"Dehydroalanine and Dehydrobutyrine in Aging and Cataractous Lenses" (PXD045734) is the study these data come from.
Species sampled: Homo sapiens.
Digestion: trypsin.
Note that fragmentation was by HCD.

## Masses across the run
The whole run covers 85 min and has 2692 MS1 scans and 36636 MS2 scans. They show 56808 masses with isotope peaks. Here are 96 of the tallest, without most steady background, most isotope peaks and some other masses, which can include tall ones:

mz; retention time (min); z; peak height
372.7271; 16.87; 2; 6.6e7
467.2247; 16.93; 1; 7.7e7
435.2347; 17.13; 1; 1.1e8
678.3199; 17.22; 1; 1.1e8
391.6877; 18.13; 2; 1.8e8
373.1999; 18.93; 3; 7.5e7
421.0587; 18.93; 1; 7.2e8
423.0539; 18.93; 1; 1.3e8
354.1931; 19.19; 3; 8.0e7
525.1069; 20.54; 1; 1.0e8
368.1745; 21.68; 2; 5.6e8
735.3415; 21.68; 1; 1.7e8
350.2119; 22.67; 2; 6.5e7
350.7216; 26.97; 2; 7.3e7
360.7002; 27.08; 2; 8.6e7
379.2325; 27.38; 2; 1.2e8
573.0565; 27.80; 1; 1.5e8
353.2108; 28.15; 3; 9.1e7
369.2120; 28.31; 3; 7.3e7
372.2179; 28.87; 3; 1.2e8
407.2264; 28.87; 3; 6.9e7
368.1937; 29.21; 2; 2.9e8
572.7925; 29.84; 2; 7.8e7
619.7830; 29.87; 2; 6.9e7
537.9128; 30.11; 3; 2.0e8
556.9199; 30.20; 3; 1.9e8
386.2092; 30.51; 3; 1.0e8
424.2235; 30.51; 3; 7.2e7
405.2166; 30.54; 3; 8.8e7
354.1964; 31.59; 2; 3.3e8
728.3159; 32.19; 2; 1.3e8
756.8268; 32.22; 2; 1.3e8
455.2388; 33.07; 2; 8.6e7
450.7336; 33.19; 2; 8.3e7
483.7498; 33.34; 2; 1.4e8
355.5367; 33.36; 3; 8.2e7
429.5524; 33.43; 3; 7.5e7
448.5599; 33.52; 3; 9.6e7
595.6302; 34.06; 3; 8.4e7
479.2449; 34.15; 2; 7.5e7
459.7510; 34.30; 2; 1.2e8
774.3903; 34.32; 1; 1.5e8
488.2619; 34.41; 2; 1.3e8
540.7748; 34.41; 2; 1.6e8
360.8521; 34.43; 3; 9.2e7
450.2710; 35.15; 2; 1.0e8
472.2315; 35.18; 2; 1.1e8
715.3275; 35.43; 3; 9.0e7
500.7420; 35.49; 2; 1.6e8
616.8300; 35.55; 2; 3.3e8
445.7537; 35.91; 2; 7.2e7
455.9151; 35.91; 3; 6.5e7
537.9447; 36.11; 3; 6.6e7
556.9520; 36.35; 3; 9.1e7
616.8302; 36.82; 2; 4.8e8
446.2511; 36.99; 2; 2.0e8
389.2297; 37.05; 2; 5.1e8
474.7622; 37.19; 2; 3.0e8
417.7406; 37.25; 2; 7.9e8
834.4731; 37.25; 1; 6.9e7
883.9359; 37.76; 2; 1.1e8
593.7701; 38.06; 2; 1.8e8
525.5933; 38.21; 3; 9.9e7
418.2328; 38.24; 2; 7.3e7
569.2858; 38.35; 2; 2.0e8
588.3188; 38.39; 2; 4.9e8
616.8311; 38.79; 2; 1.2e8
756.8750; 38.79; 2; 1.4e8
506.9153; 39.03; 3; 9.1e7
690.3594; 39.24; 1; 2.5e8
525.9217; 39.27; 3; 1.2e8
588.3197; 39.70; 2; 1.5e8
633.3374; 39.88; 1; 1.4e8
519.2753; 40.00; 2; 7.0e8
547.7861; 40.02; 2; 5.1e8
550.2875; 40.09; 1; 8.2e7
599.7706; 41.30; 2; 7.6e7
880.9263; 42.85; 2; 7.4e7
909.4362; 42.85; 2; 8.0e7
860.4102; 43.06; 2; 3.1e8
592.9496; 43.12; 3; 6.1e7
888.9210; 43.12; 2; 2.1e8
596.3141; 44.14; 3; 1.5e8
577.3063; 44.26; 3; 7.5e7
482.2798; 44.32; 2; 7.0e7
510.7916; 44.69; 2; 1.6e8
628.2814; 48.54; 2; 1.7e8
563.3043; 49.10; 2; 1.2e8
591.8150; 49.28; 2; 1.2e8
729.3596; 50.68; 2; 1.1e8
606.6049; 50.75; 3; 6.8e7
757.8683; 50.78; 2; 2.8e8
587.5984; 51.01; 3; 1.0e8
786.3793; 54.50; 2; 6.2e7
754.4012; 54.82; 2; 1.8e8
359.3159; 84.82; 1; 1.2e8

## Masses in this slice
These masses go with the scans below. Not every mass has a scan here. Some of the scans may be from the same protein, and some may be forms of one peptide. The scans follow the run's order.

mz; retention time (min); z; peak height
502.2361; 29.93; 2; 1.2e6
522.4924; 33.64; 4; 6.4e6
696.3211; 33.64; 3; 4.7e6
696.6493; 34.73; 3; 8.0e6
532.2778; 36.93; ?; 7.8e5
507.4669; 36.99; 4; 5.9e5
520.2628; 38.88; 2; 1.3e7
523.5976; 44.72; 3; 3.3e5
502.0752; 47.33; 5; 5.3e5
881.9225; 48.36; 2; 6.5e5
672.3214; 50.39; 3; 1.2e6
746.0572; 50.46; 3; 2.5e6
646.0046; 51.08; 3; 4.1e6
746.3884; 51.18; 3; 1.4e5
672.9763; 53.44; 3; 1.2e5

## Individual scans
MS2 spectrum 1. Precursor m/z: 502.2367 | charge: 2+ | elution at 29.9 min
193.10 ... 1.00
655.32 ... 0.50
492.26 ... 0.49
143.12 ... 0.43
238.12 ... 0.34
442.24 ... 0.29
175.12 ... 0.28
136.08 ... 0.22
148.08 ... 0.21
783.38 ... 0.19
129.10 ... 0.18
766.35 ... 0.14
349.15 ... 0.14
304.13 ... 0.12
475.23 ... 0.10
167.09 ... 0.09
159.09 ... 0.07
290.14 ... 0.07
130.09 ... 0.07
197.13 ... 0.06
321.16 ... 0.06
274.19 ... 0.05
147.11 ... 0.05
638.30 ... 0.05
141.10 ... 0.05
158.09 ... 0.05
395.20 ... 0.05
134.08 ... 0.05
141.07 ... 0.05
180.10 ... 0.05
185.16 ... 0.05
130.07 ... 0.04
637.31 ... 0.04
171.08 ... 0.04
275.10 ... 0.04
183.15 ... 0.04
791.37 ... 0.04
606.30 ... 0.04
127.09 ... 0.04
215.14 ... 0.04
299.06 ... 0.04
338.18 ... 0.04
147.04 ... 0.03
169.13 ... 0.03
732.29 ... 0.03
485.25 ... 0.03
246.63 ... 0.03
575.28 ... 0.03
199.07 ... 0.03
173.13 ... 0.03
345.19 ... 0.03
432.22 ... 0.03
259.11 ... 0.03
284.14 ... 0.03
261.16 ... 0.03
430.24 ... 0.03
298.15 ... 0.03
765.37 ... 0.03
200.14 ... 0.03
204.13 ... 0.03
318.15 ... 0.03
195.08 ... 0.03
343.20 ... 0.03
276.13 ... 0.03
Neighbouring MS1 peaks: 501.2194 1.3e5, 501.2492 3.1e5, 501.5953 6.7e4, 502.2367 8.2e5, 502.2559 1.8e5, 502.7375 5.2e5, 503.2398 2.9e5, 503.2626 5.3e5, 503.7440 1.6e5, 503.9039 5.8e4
Hits: {"GYQYPGYR": 0.99}
Source protein: Beta-crystallin B1 (CRYBB1, P53674) (or a close relative)
Annotation: 136.08 -> Imm-Y, 158.09 -> y1-NH3, 175.12 -> y1, 193.10 -> a2, 238.12 -> y4-NH3++, 246.63 -> y4++, 318.15 -> internal YPG, 321.16 -> a3, 338.18 -> y2, 349.15 -> b3, 395.20 -> y3, 475.23 -> y4-NH3, 492.26 -> y4, 638.30 -> y5-NH3, 655.32 -> y5, 766.35 -> y6-NH3, 783.38 -> y6

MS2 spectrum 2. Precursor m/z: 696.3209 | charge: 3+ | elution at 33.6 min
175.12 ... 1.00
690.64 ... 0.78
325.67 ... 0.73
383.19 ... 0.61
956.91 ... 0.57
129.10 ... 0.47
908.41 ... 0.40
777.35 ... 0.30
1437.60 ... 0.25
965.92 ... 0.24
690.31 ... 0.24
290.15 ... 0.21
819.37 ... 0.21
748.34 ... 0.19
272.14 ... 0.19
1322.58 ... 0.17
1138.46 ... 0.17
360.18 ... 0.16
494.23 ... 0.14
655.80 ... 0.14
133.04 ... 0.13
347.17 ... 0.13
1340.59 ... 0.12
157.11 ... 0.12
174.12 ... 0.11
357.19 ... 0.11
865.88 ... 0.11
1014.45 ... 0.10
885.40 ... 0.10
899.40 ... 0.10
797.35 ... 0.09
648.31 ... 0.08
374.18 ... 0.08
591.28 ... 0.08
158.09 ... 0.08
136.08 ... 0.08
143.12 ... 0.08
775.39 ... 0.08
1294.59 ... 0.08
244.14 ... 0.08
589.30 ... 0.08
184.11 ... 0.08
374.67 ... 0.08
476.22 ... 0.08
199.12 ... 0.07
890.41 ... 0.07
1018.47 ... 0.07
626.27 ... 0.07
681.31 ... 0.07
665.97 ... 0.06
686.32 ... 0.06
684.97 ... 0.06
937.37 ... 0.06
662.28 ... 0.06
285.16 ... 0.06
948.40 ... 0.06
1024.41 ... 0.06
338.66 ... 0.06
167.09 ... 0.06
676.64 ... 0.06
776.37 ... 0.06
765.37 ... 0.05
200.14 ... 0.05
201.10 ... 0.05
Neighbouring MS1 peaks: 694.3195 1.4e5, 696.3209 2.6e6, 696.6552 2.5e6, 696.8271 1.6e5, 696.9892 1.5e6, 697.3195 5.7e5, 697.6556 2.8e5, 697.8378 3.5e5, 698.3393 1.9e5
Hits: {"RAEFSGEC(cam)SNLADRGFDR": 0.99}
Source protein: Beta-crystallin B1 (CRYBB1, P53674)
Annotation: 133.04 -> Imm-C(cam), 157.11 -> y1-H2O, 158.09 -> y1-NH3, 175.12 -> y1, 272.14 -> y2-H2O, 290.15 -> y2, 325.67 -> y5++, 357.19 -> b3, 374.18 -> y6-H2O++, 374.67 -> y6-NH3++, 383.19 -> y6++, 476.22 -> y4-H2O, 494.23 -> y4, 626.27 -> b11++, 648.31 -> b6, 655.80 -> y11++, 690.31 -> precursor-H2O+++, 690.64 -> precursor-NH3+++, 748.34 -> y6-NH3, 777.35 -> b7, 797.35 -> b14++, 819.37 -> y7-NH3, 865.88 -> y15++, 899.40 -> b16++, 937.37 -> b8, 948.40 -> b17-NH3++, 956.91 -> b17++, 965.92 -> y17++, 1024.41 -> b9, 1138.46 -> b10, 1322.58 -> b12, 1437.60 -> b13

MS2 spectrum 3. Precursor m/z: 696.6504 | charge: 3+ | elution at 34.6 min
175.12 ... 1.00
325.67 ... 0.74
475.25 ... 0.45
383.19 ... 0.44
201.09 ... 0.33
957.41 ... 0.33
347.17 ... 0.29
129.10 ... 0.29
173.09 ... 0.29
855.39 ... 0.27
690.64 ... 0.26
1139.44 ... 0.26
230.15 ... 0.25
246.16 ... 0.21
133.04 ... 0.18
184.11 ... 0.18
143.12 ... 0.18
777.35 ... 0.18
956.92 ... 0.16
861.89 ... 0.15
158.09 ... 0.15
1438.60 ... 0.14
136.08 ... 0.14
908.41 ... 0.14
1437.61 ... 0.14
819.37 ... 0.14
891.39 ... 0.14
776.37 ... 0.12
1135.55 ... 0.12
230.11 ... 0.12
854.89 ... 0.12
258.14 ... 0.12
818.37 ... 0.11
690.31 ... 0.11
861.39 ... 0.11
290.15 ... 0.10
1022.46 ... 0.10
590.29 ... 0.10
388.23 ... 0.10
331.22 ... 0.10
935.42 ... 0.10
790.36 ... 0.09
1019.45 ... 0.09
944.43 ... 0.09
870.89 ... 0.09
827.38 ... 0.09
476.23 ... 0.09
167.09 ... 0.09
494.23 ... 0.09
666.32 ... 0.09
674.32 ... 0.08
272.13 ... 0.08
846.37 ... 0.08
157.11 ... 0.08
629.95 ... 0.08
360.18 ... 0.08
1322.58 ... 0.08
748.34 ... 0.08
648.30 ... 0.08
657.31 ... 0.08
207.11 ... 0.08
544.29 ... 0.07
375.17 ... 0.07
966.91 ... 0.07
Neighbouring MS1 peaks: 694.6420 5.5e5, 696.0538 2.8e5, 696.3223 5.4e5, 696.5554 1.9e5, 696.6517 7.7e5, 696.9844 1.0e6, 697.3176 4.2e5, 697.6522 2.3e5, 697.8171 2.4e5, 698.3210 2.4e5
Relative to scan 2, this peptide measures about 0.99 Da heavier. Shared peaks include that scan's b7, y1, y2, y4, y5++ and y6++. Moved by the same mass, divided by the ion's charge: that scan's b10 to 1139.44, b13 to 1438.60, b17++ to 957.41.
Hits: {"RAEFSGEC(cam)SN(deam)LADRGFDR": 0.90}
Source protein: Beta-crystallin B1 (CRYBB1, P53674)
Annotation: 133.04 -> Imm-C(cam), 157.11 -> y1-H2O, 158.09 -> y1-NH3, 173.09 -> internal AE-CO, 175.12 -> y1, 201.09 -> internal AE, 272.13 -> y2-H2O, 290.15 -> y2, 325.67 -> y5++, 383.19 -> y6++, 475.25 -> y8++, 476.23 -> y4-H2O, 494.23 -> y4, 690.64 -> precursor-H2O+++, 748.34 -> y6-NH3, 777.35 -> b7, 819.37 -> y7-NH3, 957.41 -> b17++, 1139.44 -> b10, 1438.60 -> b13

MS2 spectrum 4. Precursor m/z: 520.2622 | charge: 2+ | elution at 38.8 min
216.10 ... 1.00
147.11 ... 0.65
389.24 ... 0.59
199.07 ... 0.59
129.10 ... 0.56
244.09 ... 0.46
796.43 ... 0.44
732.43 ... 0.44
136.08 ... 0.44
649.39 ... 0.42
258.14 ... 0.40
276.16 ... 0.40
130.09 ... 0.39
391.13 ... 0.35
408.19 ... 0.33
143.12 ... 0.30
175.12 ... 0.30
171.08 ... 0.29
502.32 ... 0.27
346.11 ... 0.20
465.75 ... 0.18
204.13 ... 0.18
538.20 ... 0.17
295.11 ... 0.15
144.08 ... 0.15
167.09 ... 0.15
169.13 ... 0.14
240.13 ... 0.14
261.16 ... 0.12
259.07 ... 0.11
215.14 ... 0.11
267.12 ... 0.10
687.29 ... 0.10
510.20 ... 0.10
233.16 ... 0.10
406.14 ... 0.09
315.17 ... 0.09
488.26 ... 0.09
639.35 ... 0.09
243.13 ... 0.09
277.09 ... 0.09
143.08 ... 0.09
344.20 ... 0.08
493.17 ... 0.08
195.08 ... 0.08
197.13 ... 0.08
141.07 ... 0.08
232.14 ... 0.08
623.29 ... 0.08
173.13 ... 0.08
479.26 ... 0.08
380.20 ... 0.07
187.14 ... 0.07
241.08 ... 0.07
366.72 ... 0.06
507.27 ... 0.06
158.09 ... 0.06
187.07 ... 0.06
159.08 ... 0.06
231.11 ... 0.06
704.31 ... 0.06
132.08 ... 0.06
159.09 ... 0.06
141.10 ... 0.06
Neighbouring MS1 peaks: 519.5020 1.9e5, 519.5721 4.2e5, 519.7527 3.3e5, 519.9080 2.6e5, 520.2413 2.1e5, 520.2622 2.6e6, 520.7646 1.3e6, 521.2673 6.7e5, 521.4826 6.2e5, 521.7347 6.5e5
Hits: {"(cam)-GEM(ox)FILEK": 0.70}
Source protein: Beta-crystallin B1 (CRYBB1, P53674), if the peptide is right
Annotation: 129.10 -> y1-H2O, 130.09 -> y1-NH3, 147.11 -> y1, 215.14 -> internal LE-CO, 216.10 -> a2, 233.16 -> internal FI-CO, 243.13 -> internal LE, 244.09 -> b2, 258.14 -> y2-H2O, 259.07 -> internal EM(ox)-H2O, 261.16 -> internal FI, 267.12 -> internal M(ox)F-CO, 276.16 -> y2, 277.09 -> internal EM(ox), 295.11 -> internal M(ox)F, 389.24 -> y3, 391.13 -> b3, 408.19 -> internal M(ox)FI, 488.26 -> precursor-CH4SO++, 502.32 -> y4, 510.20 -> a4, 538.20 -> b4, 649.39 -> y5, 732.43 -> y6-CH4SO, 796.43 -> y6

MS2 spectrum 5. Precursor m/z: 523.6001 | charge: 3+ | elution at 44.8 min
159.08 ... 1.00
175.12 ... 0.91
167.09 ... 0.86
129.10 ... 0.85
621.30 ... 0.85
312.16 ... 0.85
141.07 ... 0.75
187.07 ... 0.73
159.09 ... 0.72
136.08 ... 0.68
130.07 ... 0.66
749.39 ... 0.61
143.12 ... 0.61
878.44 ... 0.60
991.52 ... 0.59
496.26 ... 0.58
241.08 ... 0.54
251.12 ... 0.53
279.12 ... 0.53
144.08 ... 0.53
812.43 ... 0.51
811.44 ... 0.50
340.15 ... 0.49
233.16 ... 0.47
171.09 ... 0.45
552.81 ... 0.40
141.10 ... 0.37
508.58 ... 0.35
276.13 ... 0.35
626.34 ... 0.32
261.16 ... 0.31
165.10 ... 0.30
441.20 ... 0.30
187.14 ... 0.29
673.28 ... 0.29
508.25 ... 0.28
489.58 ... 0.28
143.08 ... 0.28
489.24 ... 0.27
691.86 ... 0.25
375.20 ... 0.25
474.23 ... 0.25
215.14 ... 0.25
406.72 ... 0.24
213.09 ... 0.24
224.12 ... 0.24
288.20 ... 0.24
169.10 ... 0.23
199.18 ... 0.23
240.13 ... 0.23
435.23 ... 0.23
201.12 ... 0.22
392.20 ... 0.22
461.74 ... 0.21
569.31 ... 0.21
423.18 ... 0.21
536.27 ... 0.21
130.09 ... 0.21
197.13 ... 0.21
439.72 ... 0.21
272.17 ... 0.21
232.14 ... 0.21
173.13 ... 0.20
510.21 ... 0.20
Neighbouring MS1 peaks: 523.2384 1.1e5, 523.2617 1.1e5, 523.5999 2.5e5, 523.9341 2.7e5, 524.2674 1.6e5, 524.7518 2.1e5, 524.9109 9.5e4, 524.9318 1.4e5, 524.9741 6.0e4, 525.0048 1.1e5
Hits: {"GEMFILEKGEYPR": 0.99}
Source protein: Beta-crystallin B1 (CRYBB1, P53674)
Annotation: 136.08 -> Imm-Y, 159.08 -> a2, 175.12 -> y1, 187.07 -> b2, 272.17 -> y2, 375.20 -> y6++, 392.20 -> internal MFI, 435.23 -> y3, 439.72 -> y7++, 496.26 -> y8++, 552.81 -> y9++, 621.30 -> y5, 626.34 -> y10++, 691.86 -> y11++, 749.39 -> y6, 878.44 -> y7, 991.52 -> y8

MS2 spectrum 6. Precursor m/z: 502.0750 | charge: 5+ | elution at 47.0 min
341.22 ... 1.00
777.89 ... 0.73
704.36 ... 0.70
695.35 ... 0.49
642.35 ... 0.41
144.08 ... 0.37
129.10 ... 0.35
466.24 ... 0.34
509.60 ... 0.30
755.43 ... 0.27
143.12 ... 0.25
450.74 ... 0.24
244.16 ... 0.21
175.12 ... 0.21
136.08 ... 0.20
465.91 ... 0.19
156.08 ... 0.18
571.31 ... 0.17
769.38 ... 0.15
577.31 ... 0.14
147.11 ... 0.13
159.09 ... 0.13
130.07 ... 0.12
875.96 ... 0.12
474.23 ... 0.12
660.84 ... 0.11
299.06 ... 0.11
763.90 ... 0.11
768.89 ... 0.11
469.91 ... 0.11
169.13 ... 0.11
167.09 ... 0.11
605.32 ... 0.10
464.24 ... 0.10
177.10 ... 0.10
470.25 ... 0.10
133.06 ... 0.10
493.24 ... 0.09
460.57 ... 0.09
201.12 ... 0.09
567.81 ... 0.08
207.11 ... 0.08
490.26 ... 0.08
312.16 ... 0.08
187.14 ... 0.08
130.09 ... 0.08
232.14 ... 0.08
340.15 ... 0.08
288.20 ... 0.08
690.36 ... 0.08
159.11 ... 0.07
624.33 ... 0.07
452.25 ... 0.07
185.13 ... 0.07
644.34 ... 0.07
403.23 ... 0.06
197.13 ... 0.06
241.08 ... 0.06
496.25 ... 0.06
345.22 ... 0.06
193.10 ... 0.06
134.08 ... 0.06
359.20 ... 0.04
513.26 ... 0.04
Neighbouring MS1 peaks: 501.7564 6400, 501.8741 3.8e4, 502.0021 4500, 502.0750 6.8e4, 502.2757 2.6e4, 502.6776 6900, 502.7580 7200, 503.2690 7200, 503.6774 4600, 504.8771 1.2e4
Hits: {"LRDK(cm)QWHLEGSFPVLATEPPK": 0.30}
Source protein: Beta-crystallin B1 (CRYBB1, P53674), if the peptide is right
Annotation: 129.10 -> y1-H2O, 130.09 -> y1-NH3, 147.11 -> y1, 159.09 -> Imm-W, 244.16 -> y2, 341.22 -> y3, 452.25 -> y4-H2O, 624.33 -> y6-H2O, 642.35 -> y6, 755.43 -> y7, 769.38 -> b12-H2O++

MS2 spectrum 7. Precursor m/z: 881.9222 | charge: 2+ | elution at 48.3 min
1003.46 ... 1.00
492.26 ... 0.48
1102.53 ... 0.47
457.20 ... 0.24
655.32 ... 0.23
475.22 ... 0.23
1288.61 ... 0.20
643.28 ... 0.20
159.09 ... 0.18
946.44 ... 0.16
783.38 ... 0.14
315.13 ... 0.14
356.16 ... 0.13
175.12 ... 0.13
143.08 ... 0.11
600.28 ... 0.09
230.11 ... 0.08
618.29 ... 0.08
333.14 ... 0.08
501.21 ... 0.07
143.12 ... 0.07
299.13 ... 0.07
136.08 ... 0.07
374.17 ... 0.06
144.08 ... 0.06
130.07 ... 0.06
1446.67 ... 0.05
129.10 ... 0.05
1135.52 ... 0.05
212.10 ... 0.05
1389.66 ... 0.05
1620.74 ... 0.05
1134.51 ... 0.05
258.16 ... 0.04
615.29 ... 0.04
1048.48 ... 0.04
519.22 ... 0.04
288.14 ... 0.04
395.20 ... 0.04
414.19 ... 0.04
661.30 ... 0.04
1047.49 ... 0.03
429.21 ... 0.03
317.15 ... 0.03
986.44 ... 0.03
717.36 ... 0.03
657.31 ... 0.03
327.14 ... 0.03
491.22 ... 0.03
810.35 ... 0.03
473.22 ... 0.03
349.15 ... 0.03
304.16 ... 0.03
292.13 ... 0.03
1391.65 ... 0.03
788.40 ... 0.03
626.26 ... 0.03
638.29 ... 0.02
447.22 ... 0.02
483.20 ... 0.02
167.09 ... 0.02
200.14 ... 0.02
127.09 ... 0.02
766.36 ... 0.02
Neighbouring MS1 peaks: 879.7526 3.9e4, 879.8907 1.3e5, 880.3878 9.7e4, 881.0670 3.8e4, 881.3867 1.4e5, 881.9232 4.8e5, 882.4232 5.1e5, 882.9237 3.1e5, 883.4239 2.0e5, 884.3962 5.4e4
Compared with scan 1, the neutral mass is about 759.37 Da heavier. Shared peaks include that scan's y1, y3, y4, y5 and y6.
Hits: {"(carb)-VSSGTWVGYQYPGYR": 0.90}
Source protein: Beta-crystallin B1 (CRYBB1, P53674)
Annotation: 136.08 -> Imm-Y, 143.08 -> b1, 159.09 -> Imm-W, 175.12 -> y1, 212.10 -> b2-H2O, 230.11 -> b2, 288.14 -> internal TW, 292.13 -> internal YQ, 299.13 -> b3-H2O, 317.15 -> b3, 333.14 -> internal SSGT, 349.15 -> internal GYQ, 356.16 -> b4-H2O, 374.17 -> b4, 395.20 -> y3, 457.20 -> b5-H2O, 492.26 -> y4, 638.29 -> y5-NH3, 643.28 -> b6-H2O, 655.32 -> y5, 766.36 -> y6-NH3, 783.38 -> y6, 946.44 -> y7, 986.44 -> y8-NH3, 1003.46 -> y8, 1102.53 -> y9, 1288.61 -> y10, 1389.66 -> y11, 1446.67 -> y12, 1620.74 -> y14

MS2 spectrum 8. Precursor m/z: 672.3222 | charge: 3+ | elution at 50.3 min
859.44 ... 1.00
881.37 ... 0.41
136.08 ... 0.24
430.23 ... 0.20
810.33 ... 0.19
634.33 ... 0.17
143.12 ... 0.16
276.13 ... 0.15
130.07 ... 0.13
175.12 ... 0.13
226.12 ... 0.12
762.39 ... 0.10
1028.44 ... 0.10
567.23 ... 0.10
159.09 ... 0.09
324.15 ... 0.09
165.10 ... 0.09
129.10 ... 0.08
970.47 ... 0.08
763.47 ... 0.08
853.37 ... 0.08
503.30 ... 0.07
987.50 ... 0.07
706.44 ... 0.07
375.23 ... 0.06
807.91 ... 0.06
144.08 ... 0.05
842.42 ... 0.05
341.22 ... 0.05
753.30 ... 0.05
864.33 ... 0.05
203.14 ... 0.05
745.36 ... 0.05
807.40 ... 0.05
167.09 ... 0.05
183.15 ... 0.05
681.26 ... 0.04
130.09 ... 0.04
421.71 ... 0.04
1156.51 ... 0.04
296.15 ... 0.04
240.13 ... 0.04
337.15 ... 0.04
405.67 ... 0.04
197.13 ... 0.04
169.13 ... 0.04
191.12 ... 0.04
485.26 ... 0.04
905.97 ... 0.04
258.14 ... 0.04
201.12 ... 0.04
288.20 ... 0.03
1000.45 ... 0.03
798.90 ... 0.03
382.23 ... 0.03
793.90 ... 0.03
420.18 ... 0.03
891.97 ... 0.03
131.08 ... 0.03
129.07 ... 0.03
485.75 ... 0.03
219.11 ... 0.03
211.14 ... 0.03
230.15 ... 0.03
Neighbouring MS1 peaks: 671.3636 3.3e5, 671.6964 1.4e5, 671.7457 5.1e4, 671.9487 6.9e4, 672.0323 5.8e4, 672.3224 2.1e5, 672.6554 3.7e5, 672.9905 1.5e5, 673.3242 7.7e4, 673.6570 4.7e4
Hits: {"HWNEWGAFQPQMQSLR": 0.99}
Source protein: Beta-crystallin B1 (CRYBB1, P53674)
Annotation: 129.07 -> internal GA, 159.09 -> Imm-W, 175.12 -> y1, 191.12 -> internal AF-CO, 201.12 -> internal SL, 219.11 -> internal AF, 226.12 -> internal QP, 276.13 -> internal FQ, 288.20 -> y2, 296.15 -> a2, 324.15 -> b2, 375.23 -> y3, 405.67 -> b6++, 420.18 -> b3-H2O, 421.71 -> y7-NH3++, 430.23 -> y7++, 503.30 -> y4, 567.23 -> b4, 634.33 -> y5, 745.36 -> y6-NH3, 753.30 -> b5, 762.39 -> y6, 810.33 -> b6, 842.42 -> y7-NH3, 853.37 -> a7, 859.44 -> y7, 881.37 -> b7, 970.47 -> y8-NH3, 987.50 -> y8, 1000.45 -> a8, 1028.44 -> b8

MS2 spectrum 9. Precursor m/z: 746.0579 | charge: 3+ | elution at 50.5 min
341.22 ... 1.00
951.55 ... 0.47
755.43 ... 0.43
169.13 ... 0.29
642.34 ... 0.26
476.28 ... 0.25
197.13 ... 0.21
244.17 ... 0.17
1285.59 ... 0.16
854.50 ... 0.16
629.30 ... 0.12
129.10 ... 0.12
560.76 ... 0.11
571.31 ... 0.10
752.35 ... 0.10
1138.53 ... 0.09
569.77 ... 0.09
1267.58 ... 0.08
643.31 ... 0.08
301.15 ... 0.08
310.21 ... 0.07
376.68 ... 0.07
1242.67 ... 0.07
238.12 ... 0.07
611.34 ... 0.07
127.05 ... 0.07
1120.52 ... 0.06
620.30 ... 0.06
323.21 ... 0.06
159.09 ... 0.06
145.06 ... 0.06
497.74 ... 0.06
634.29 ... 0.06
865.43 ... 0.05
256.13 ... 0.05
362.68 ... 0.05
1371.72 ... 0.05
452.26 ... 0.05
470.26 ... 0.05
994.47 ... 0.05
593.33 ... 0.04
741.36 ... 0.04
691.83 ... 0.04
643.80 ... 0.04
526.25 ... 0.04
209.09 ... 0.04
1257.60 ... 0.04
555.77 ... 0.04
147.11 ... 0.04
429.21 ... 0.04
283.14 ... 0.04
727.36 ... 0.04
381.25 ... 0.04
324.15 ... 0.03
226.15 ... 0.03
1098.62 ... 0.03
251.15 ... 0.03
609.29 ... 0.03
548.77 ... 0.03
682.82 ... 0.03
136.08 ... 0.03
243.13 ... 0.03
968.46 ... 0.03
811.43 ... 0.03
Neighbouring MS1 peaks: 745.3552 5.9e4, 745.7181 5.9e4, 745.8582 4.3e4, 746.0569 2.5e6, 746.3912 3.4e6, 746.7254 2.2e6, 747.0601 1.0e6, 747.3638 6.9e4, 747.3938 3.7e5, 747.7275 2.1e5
Hits: {"(cam)-DKQWHLEGSFPVLATEPPK": 0.45, "DK(cam)QWHLEGSFPVLATEPPK": 0.15, "D(cam)KQWHLEGSFPVLATEPPK": 0.10}
The fragments leave the site open.
Source protein: Beta-crystallin B1 (CRYBB1, P53674), if the peptide is right
Annotation for the first candidate: 129.10 -> y1-H2O, 145.06 -> a1, 147.11 -> y1, 159.09 -> Imm-W, 169.13 -> internal PV-CO, 197.13 -> internal PV, 226.15 -> y2-H2O, 243.13 -> internal LE, 244.17 -> y2, 251.15 -> internal HL, 283.14 -> b2-H2O, 301.15 -> b2, 310.21 -> internal PVL, 323.21 -> y3-H2O, 324.15 -> internal WH, 341.22 -> y3, 376.68 -> b5++, 381.25 -> internal PVLA, 429.21 -> b3, 470.26 -> y4, 476.28 -> y9++, 497.74 -> b7++, 526.25 -> b8++, 560.76 -> b9-H2O++, 569.77 -> b9++, 571.31 -> y5, 593.33 -> y11++, 611.34 -> internal PVLATE, 634.29 -> b10-H2O++, 642.34 -> y6, 682.82 -> b11-H2O++, 691.83 -> b11++, 741.36 -> b12++, 752.35 -> b5, 755.43 -> y7, 811.43 -> y15++, 854.50 -> y8, 865.43 -> b6, 951.55 -> y9, 994.47 -> b7, 1098.62 -> y10, 1120.52 -> b9-H2O, 1138.53 -> b9, 1242.67 -> y12, 1257.60 -> a10, 1267.58 -> b10-H2O, 1285.59 -> b10, 1371.72 -> y13

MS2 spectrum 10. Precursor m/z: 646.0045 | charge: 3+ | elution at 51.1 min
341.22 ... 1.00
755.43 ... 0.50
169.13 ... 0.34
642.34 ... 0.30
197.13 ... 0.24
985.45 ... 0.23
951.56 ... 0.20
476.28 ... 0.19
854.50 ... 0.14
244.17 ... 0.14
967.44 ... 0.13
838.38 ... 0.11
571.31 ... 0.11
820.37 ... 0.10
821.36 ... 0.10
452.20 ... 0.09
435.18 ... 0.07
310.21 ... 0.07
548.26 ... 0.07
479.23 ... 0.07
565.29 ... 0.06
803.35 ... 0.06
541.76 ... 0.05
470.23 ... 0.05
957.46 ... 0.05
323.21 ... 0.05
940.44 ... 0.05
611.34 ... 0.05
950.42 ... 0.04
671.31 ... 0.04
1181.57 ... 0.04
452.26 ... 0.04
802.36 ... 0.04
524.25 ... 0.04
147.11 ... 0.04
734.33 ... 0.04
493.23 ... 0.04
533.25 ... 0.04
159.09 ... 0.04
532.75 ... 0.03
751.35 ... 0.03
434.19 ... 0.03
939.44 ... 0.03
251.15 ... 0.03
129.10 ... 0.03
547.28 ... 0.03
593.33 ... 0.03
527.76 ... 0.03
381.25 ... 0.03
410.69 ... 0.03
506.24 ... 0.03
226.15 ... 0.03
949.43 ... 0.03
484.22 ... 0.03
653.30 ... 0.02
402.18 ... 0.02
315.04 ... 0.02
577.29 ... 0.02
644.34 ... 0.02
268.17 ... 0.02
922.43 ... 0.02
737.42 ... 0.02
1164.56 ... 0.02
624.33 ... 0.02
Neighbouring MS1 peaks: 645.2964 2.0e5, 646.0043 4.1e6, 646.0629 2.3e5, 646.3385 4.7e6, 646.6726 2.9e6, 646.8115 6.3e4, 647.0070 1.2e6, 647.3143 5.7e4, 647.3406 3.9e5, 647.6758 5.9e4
Hits: {"QWHLEGSFPVLATEPPK": 0.99}
Source protein: Beta-crystallin B1 (CRYBB1, P53674)
Annotation: 129.10 -> y1-H2O, 147.11 -> y1, 159.09 -> Imm-W, 169.13 -> internal PV-CO, 197.13 -> internal PV, 226.15 -> y2-H2O, 244.17 -> y2, 251.15 -> internal HL, 310.21 -> internal PVL, 323.21 -> y3-H2O, 341.22 -> y3, 381.25 -> internal PVLA, 410.69 -> b7-H2O++, 434.19 -> b3-H2O, 435.18 -> b3-NH3, 476.28 -> y9++, 484.22 -> b8-H2O++, 493.23 -> b8++, 532.75 -> b9-H2O++, 533.25 -> b9-H2O++ isotope, 541.76 -> b9++, 547.28 -> b4-H2O, 548.26 -> b4-NH3, 565.29 -> b4, 571.31 -> y5, 593.33 -> y11++, 611.34 -> internal PVLATE, 624.33 -> y6-H2O, 642.34 -> y6, 734.33 -> b6-NH3, 737.42 -> y7-H2O, 751.35 -> b6, 755.43 -> y7, 820.37 -> b7-H2O, 821.36 -> b7-NH3, 838.38 -> b7, 854.50 -> y8, 951.56 -> y9, 957.46 -> a8, 967.44 -> b8-H2O, 985.45 -> b8, 1181.57 -> b10

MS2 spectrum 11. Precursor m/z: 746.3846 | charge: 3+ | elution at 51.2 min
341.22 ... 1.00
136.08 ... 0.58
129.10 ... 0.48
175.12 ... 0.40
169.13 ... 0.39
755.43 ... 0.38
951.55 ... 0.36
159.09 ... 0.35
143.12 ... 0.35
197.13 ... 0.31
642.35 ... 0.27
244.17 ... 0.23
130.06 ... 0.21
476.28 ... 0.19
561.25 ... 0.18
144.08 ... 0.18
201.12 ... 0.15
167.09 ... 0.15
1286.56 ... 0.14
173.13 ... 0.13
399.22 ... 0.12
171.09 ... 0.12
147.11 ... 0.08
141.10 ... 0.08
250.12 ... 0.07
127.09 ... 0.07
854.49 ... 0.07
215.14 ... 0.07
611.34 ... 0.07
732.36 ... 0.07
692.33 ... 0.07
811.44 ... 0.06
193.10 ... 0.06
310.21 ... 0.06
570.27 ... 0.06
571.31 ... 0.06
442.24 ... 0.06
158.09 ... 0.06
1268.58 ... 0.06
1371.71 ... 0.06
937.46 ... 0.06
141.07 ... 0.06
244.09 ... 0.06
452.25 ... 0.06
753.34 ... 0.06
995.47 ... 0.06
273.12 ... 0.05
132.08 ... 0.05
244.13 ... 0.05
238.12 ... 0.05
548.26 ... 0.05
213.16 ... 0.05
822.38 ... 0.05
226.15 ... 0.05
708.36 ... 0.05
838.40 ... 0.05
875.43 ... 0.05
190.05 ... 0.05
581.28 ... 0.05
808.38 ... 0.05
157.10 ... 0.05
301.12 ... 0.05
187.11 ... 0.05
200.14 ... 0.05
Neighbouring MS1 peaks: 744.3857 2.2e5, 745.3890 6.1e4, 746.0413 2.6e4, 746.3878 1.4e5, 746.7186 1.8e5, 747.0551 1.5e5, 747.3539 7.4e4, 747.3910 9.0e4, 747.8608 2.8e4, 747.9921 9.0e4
Relative to scan 10, this peptide measures about 301.14 Da heavier. The peaks in common include scan 10's y2, y3, y5, y6, y7, y8, y9 and y9++. Shifted by that mass, divided by the ion's charge: scan 10's b8 to 1286.56 (b10 here), b9++ to 692.33 (b11++ here).
Hits: {"DK(cm)QWHLEGSFPVLATEPPK": 0.50}
Source protein: Beta-crystallin B1 (CRYBB1, P53674), if the peptide is right
Annotation: 129.10 -> y1-H2O, 147.11 -> y1, 159.09 -> Imm-W, 169.13 -> internal PV-CO, 197.13 -> internal PV, 213.16 -> internal VL, 226.15 -> y2-H2O, 244.17 -> y2, 310.21 -> internal PVL, 341.22 -> y3, 452.25 -> y4-H2O, 476.28 -> y9++, 561.25 -> b9-H2O++, 570.27 -> b9++, 571.31 -> y5, 611.34 -> internal PVLATE, 642.35 -> y6, 692.33 -> b11++, 753.34 -> b5, 755.43 -> y7, 811.44 -> y15++, 854.49 -> y8, 875.43 -> b15-H2O++, 951.55 -> y9, 995.47 -> b7, 1268.58 -> b10-H2O, 1286.56 -> b10, 1371.71 -> y13

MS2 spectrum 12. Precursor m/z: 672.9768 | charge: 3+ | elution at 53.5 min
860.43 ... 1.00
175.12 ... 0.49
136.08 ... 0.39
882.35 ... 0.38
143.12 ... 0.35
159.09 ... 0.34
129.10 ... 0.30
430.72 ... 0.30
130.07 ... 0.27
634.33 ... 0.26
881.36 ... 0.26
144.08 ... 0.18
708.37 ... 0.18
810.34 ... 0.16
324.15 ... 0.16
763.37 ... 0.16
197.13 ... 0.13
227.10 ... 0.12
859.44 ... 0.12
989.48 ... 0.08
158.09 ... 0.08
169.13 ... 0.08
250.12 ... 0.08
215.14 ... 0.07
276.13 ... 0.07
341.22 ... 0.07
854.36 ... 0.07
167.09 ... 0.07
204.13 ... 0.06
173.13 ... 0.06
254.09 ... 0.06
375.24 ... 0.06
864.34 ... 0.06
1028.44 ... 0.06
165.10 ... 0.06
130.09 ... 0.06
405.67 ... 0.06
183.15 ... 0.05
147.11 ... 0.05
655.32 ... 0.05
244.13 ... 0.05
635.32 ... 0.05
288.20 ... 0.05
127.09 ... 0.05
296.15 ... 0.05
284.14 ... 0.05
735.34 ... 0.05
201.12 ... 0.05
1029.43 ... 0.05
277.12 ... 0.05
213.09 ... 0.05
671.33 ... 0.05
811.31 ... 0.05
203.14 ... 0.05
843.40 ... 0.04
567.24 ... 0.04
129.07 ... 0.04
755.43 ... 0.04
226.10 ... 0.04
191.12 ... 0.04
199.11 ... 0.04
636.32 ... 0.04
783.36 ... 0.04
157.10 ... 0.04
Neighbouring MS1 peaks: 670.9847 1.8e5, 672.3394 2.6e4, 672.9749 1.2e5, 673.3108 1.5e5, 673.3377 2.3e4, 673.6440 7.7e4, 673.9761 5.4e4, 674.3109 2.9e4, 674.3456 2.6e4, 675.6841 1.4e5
Relative to scan 8, the neutral mass is about 1.96 Da heavier. Shared peaks include that scan's b6, b6++, b7, b8, y1, y2, y3 and y5. Shifted by that mass: scan 8's y8 to 989.48.
Hits: {"HWNEWGAFQ(deam)PQ(deam)MQSLR": 0.65, "HWNEWGAFQ(deam)PQMQ(deam)SLR": 0.15, "HWNEWGAFQPQ(deam)MQSLR at M+1": 0.10}
Source protein: Beta-crystallin B1 (CRYBB1, P53674)
Annotation for the first candidate: 129.07 -> internal GA, 158.09 -> y1-NH3, 159.09 -> Imm-W, 173.13 -> internal SL-CO, 175.12 -> y1, 199.11 -> internal Q(deam)P-CO, 201.12 -> internal SL, 227.10 -> internal Q(deam)P, 276.13 -> internal GAF, 277.12 -> internal FQ(deam), 288.20 -> y2, 296.15 -> a2, 324.15 -> b2, 375.24 -> y3, 405.67 -> b6++, 430.72 -> y7++, 567.24 -> b4, 634.33 -> y5, 763.37 -> y6, 810.34 -> b6, 843.40 -> y7-NH3, 860.43 -> y7, 864.34 -> b7-NH3, 881.36 -> b7, 989.48 -> y8, 1028.44 -> b8

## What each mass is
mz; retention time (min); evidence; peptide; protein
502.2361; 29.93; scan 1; GYQYPGYR; CRYBB1 (or a close relative)
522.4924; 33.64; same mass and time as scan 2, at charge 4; RAEFSGEC(cam)SNLADRGFDR; CRYBB1
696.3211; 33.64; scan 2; RAEFSGEC(cam)SNLADRGFDR; CRYBB1
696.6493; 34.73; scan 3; RAEFSGEC(cam)SN(deam)LADRGFDR; CRYBB1
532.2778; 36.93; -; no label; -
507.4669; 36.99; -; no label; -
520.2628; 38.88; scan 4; (cam)-GEM(ox)FILEK (uncertain); CRYBB1, if the peptide is right
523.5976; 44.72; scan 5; GEMFILEKGEYPR; CRYBB1
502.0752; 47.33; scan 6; LRDK(cm)QWHLEGSFPVLATEPPK (only a guess); CRYBB1, if the peptide is right
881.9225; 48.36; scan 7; (carb)-VSSGTWVGYQYPGYR; CRYBB1
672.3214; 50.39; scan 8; HWNEWGAFQPQMQSLR; CRYBB1
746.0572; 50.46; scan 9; (cam)-DKQWHLEGSFPVLATEPPK (only a guess); CRYBB1, if the peptide is right
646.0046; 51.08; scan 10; QWHLEGSFPVLATEPPK; CRYBB1
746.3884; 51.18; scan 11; DK(cm)QWHLEGSFPVLATEPPK (uncertain); CRYBB1, if the peptide is right
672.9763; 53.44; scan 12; HWNEWGAFQ(deam)PQ(deam)MQSLR (modification uncertain); CRYBB1

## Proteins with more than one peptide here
- Scans 1, 2, 3, 5, 7, 8, 10 and 12: 6 peptides of Beta-crystallin B1 (CRYBB1, P53674). These scans cover residues 73-90, 111-123, 188-202, 215-230 and 236-252 of its 252 residues. 1 of the peptides could also come from a close relative. Scans 4, 6, 9 and 11 may belong here too.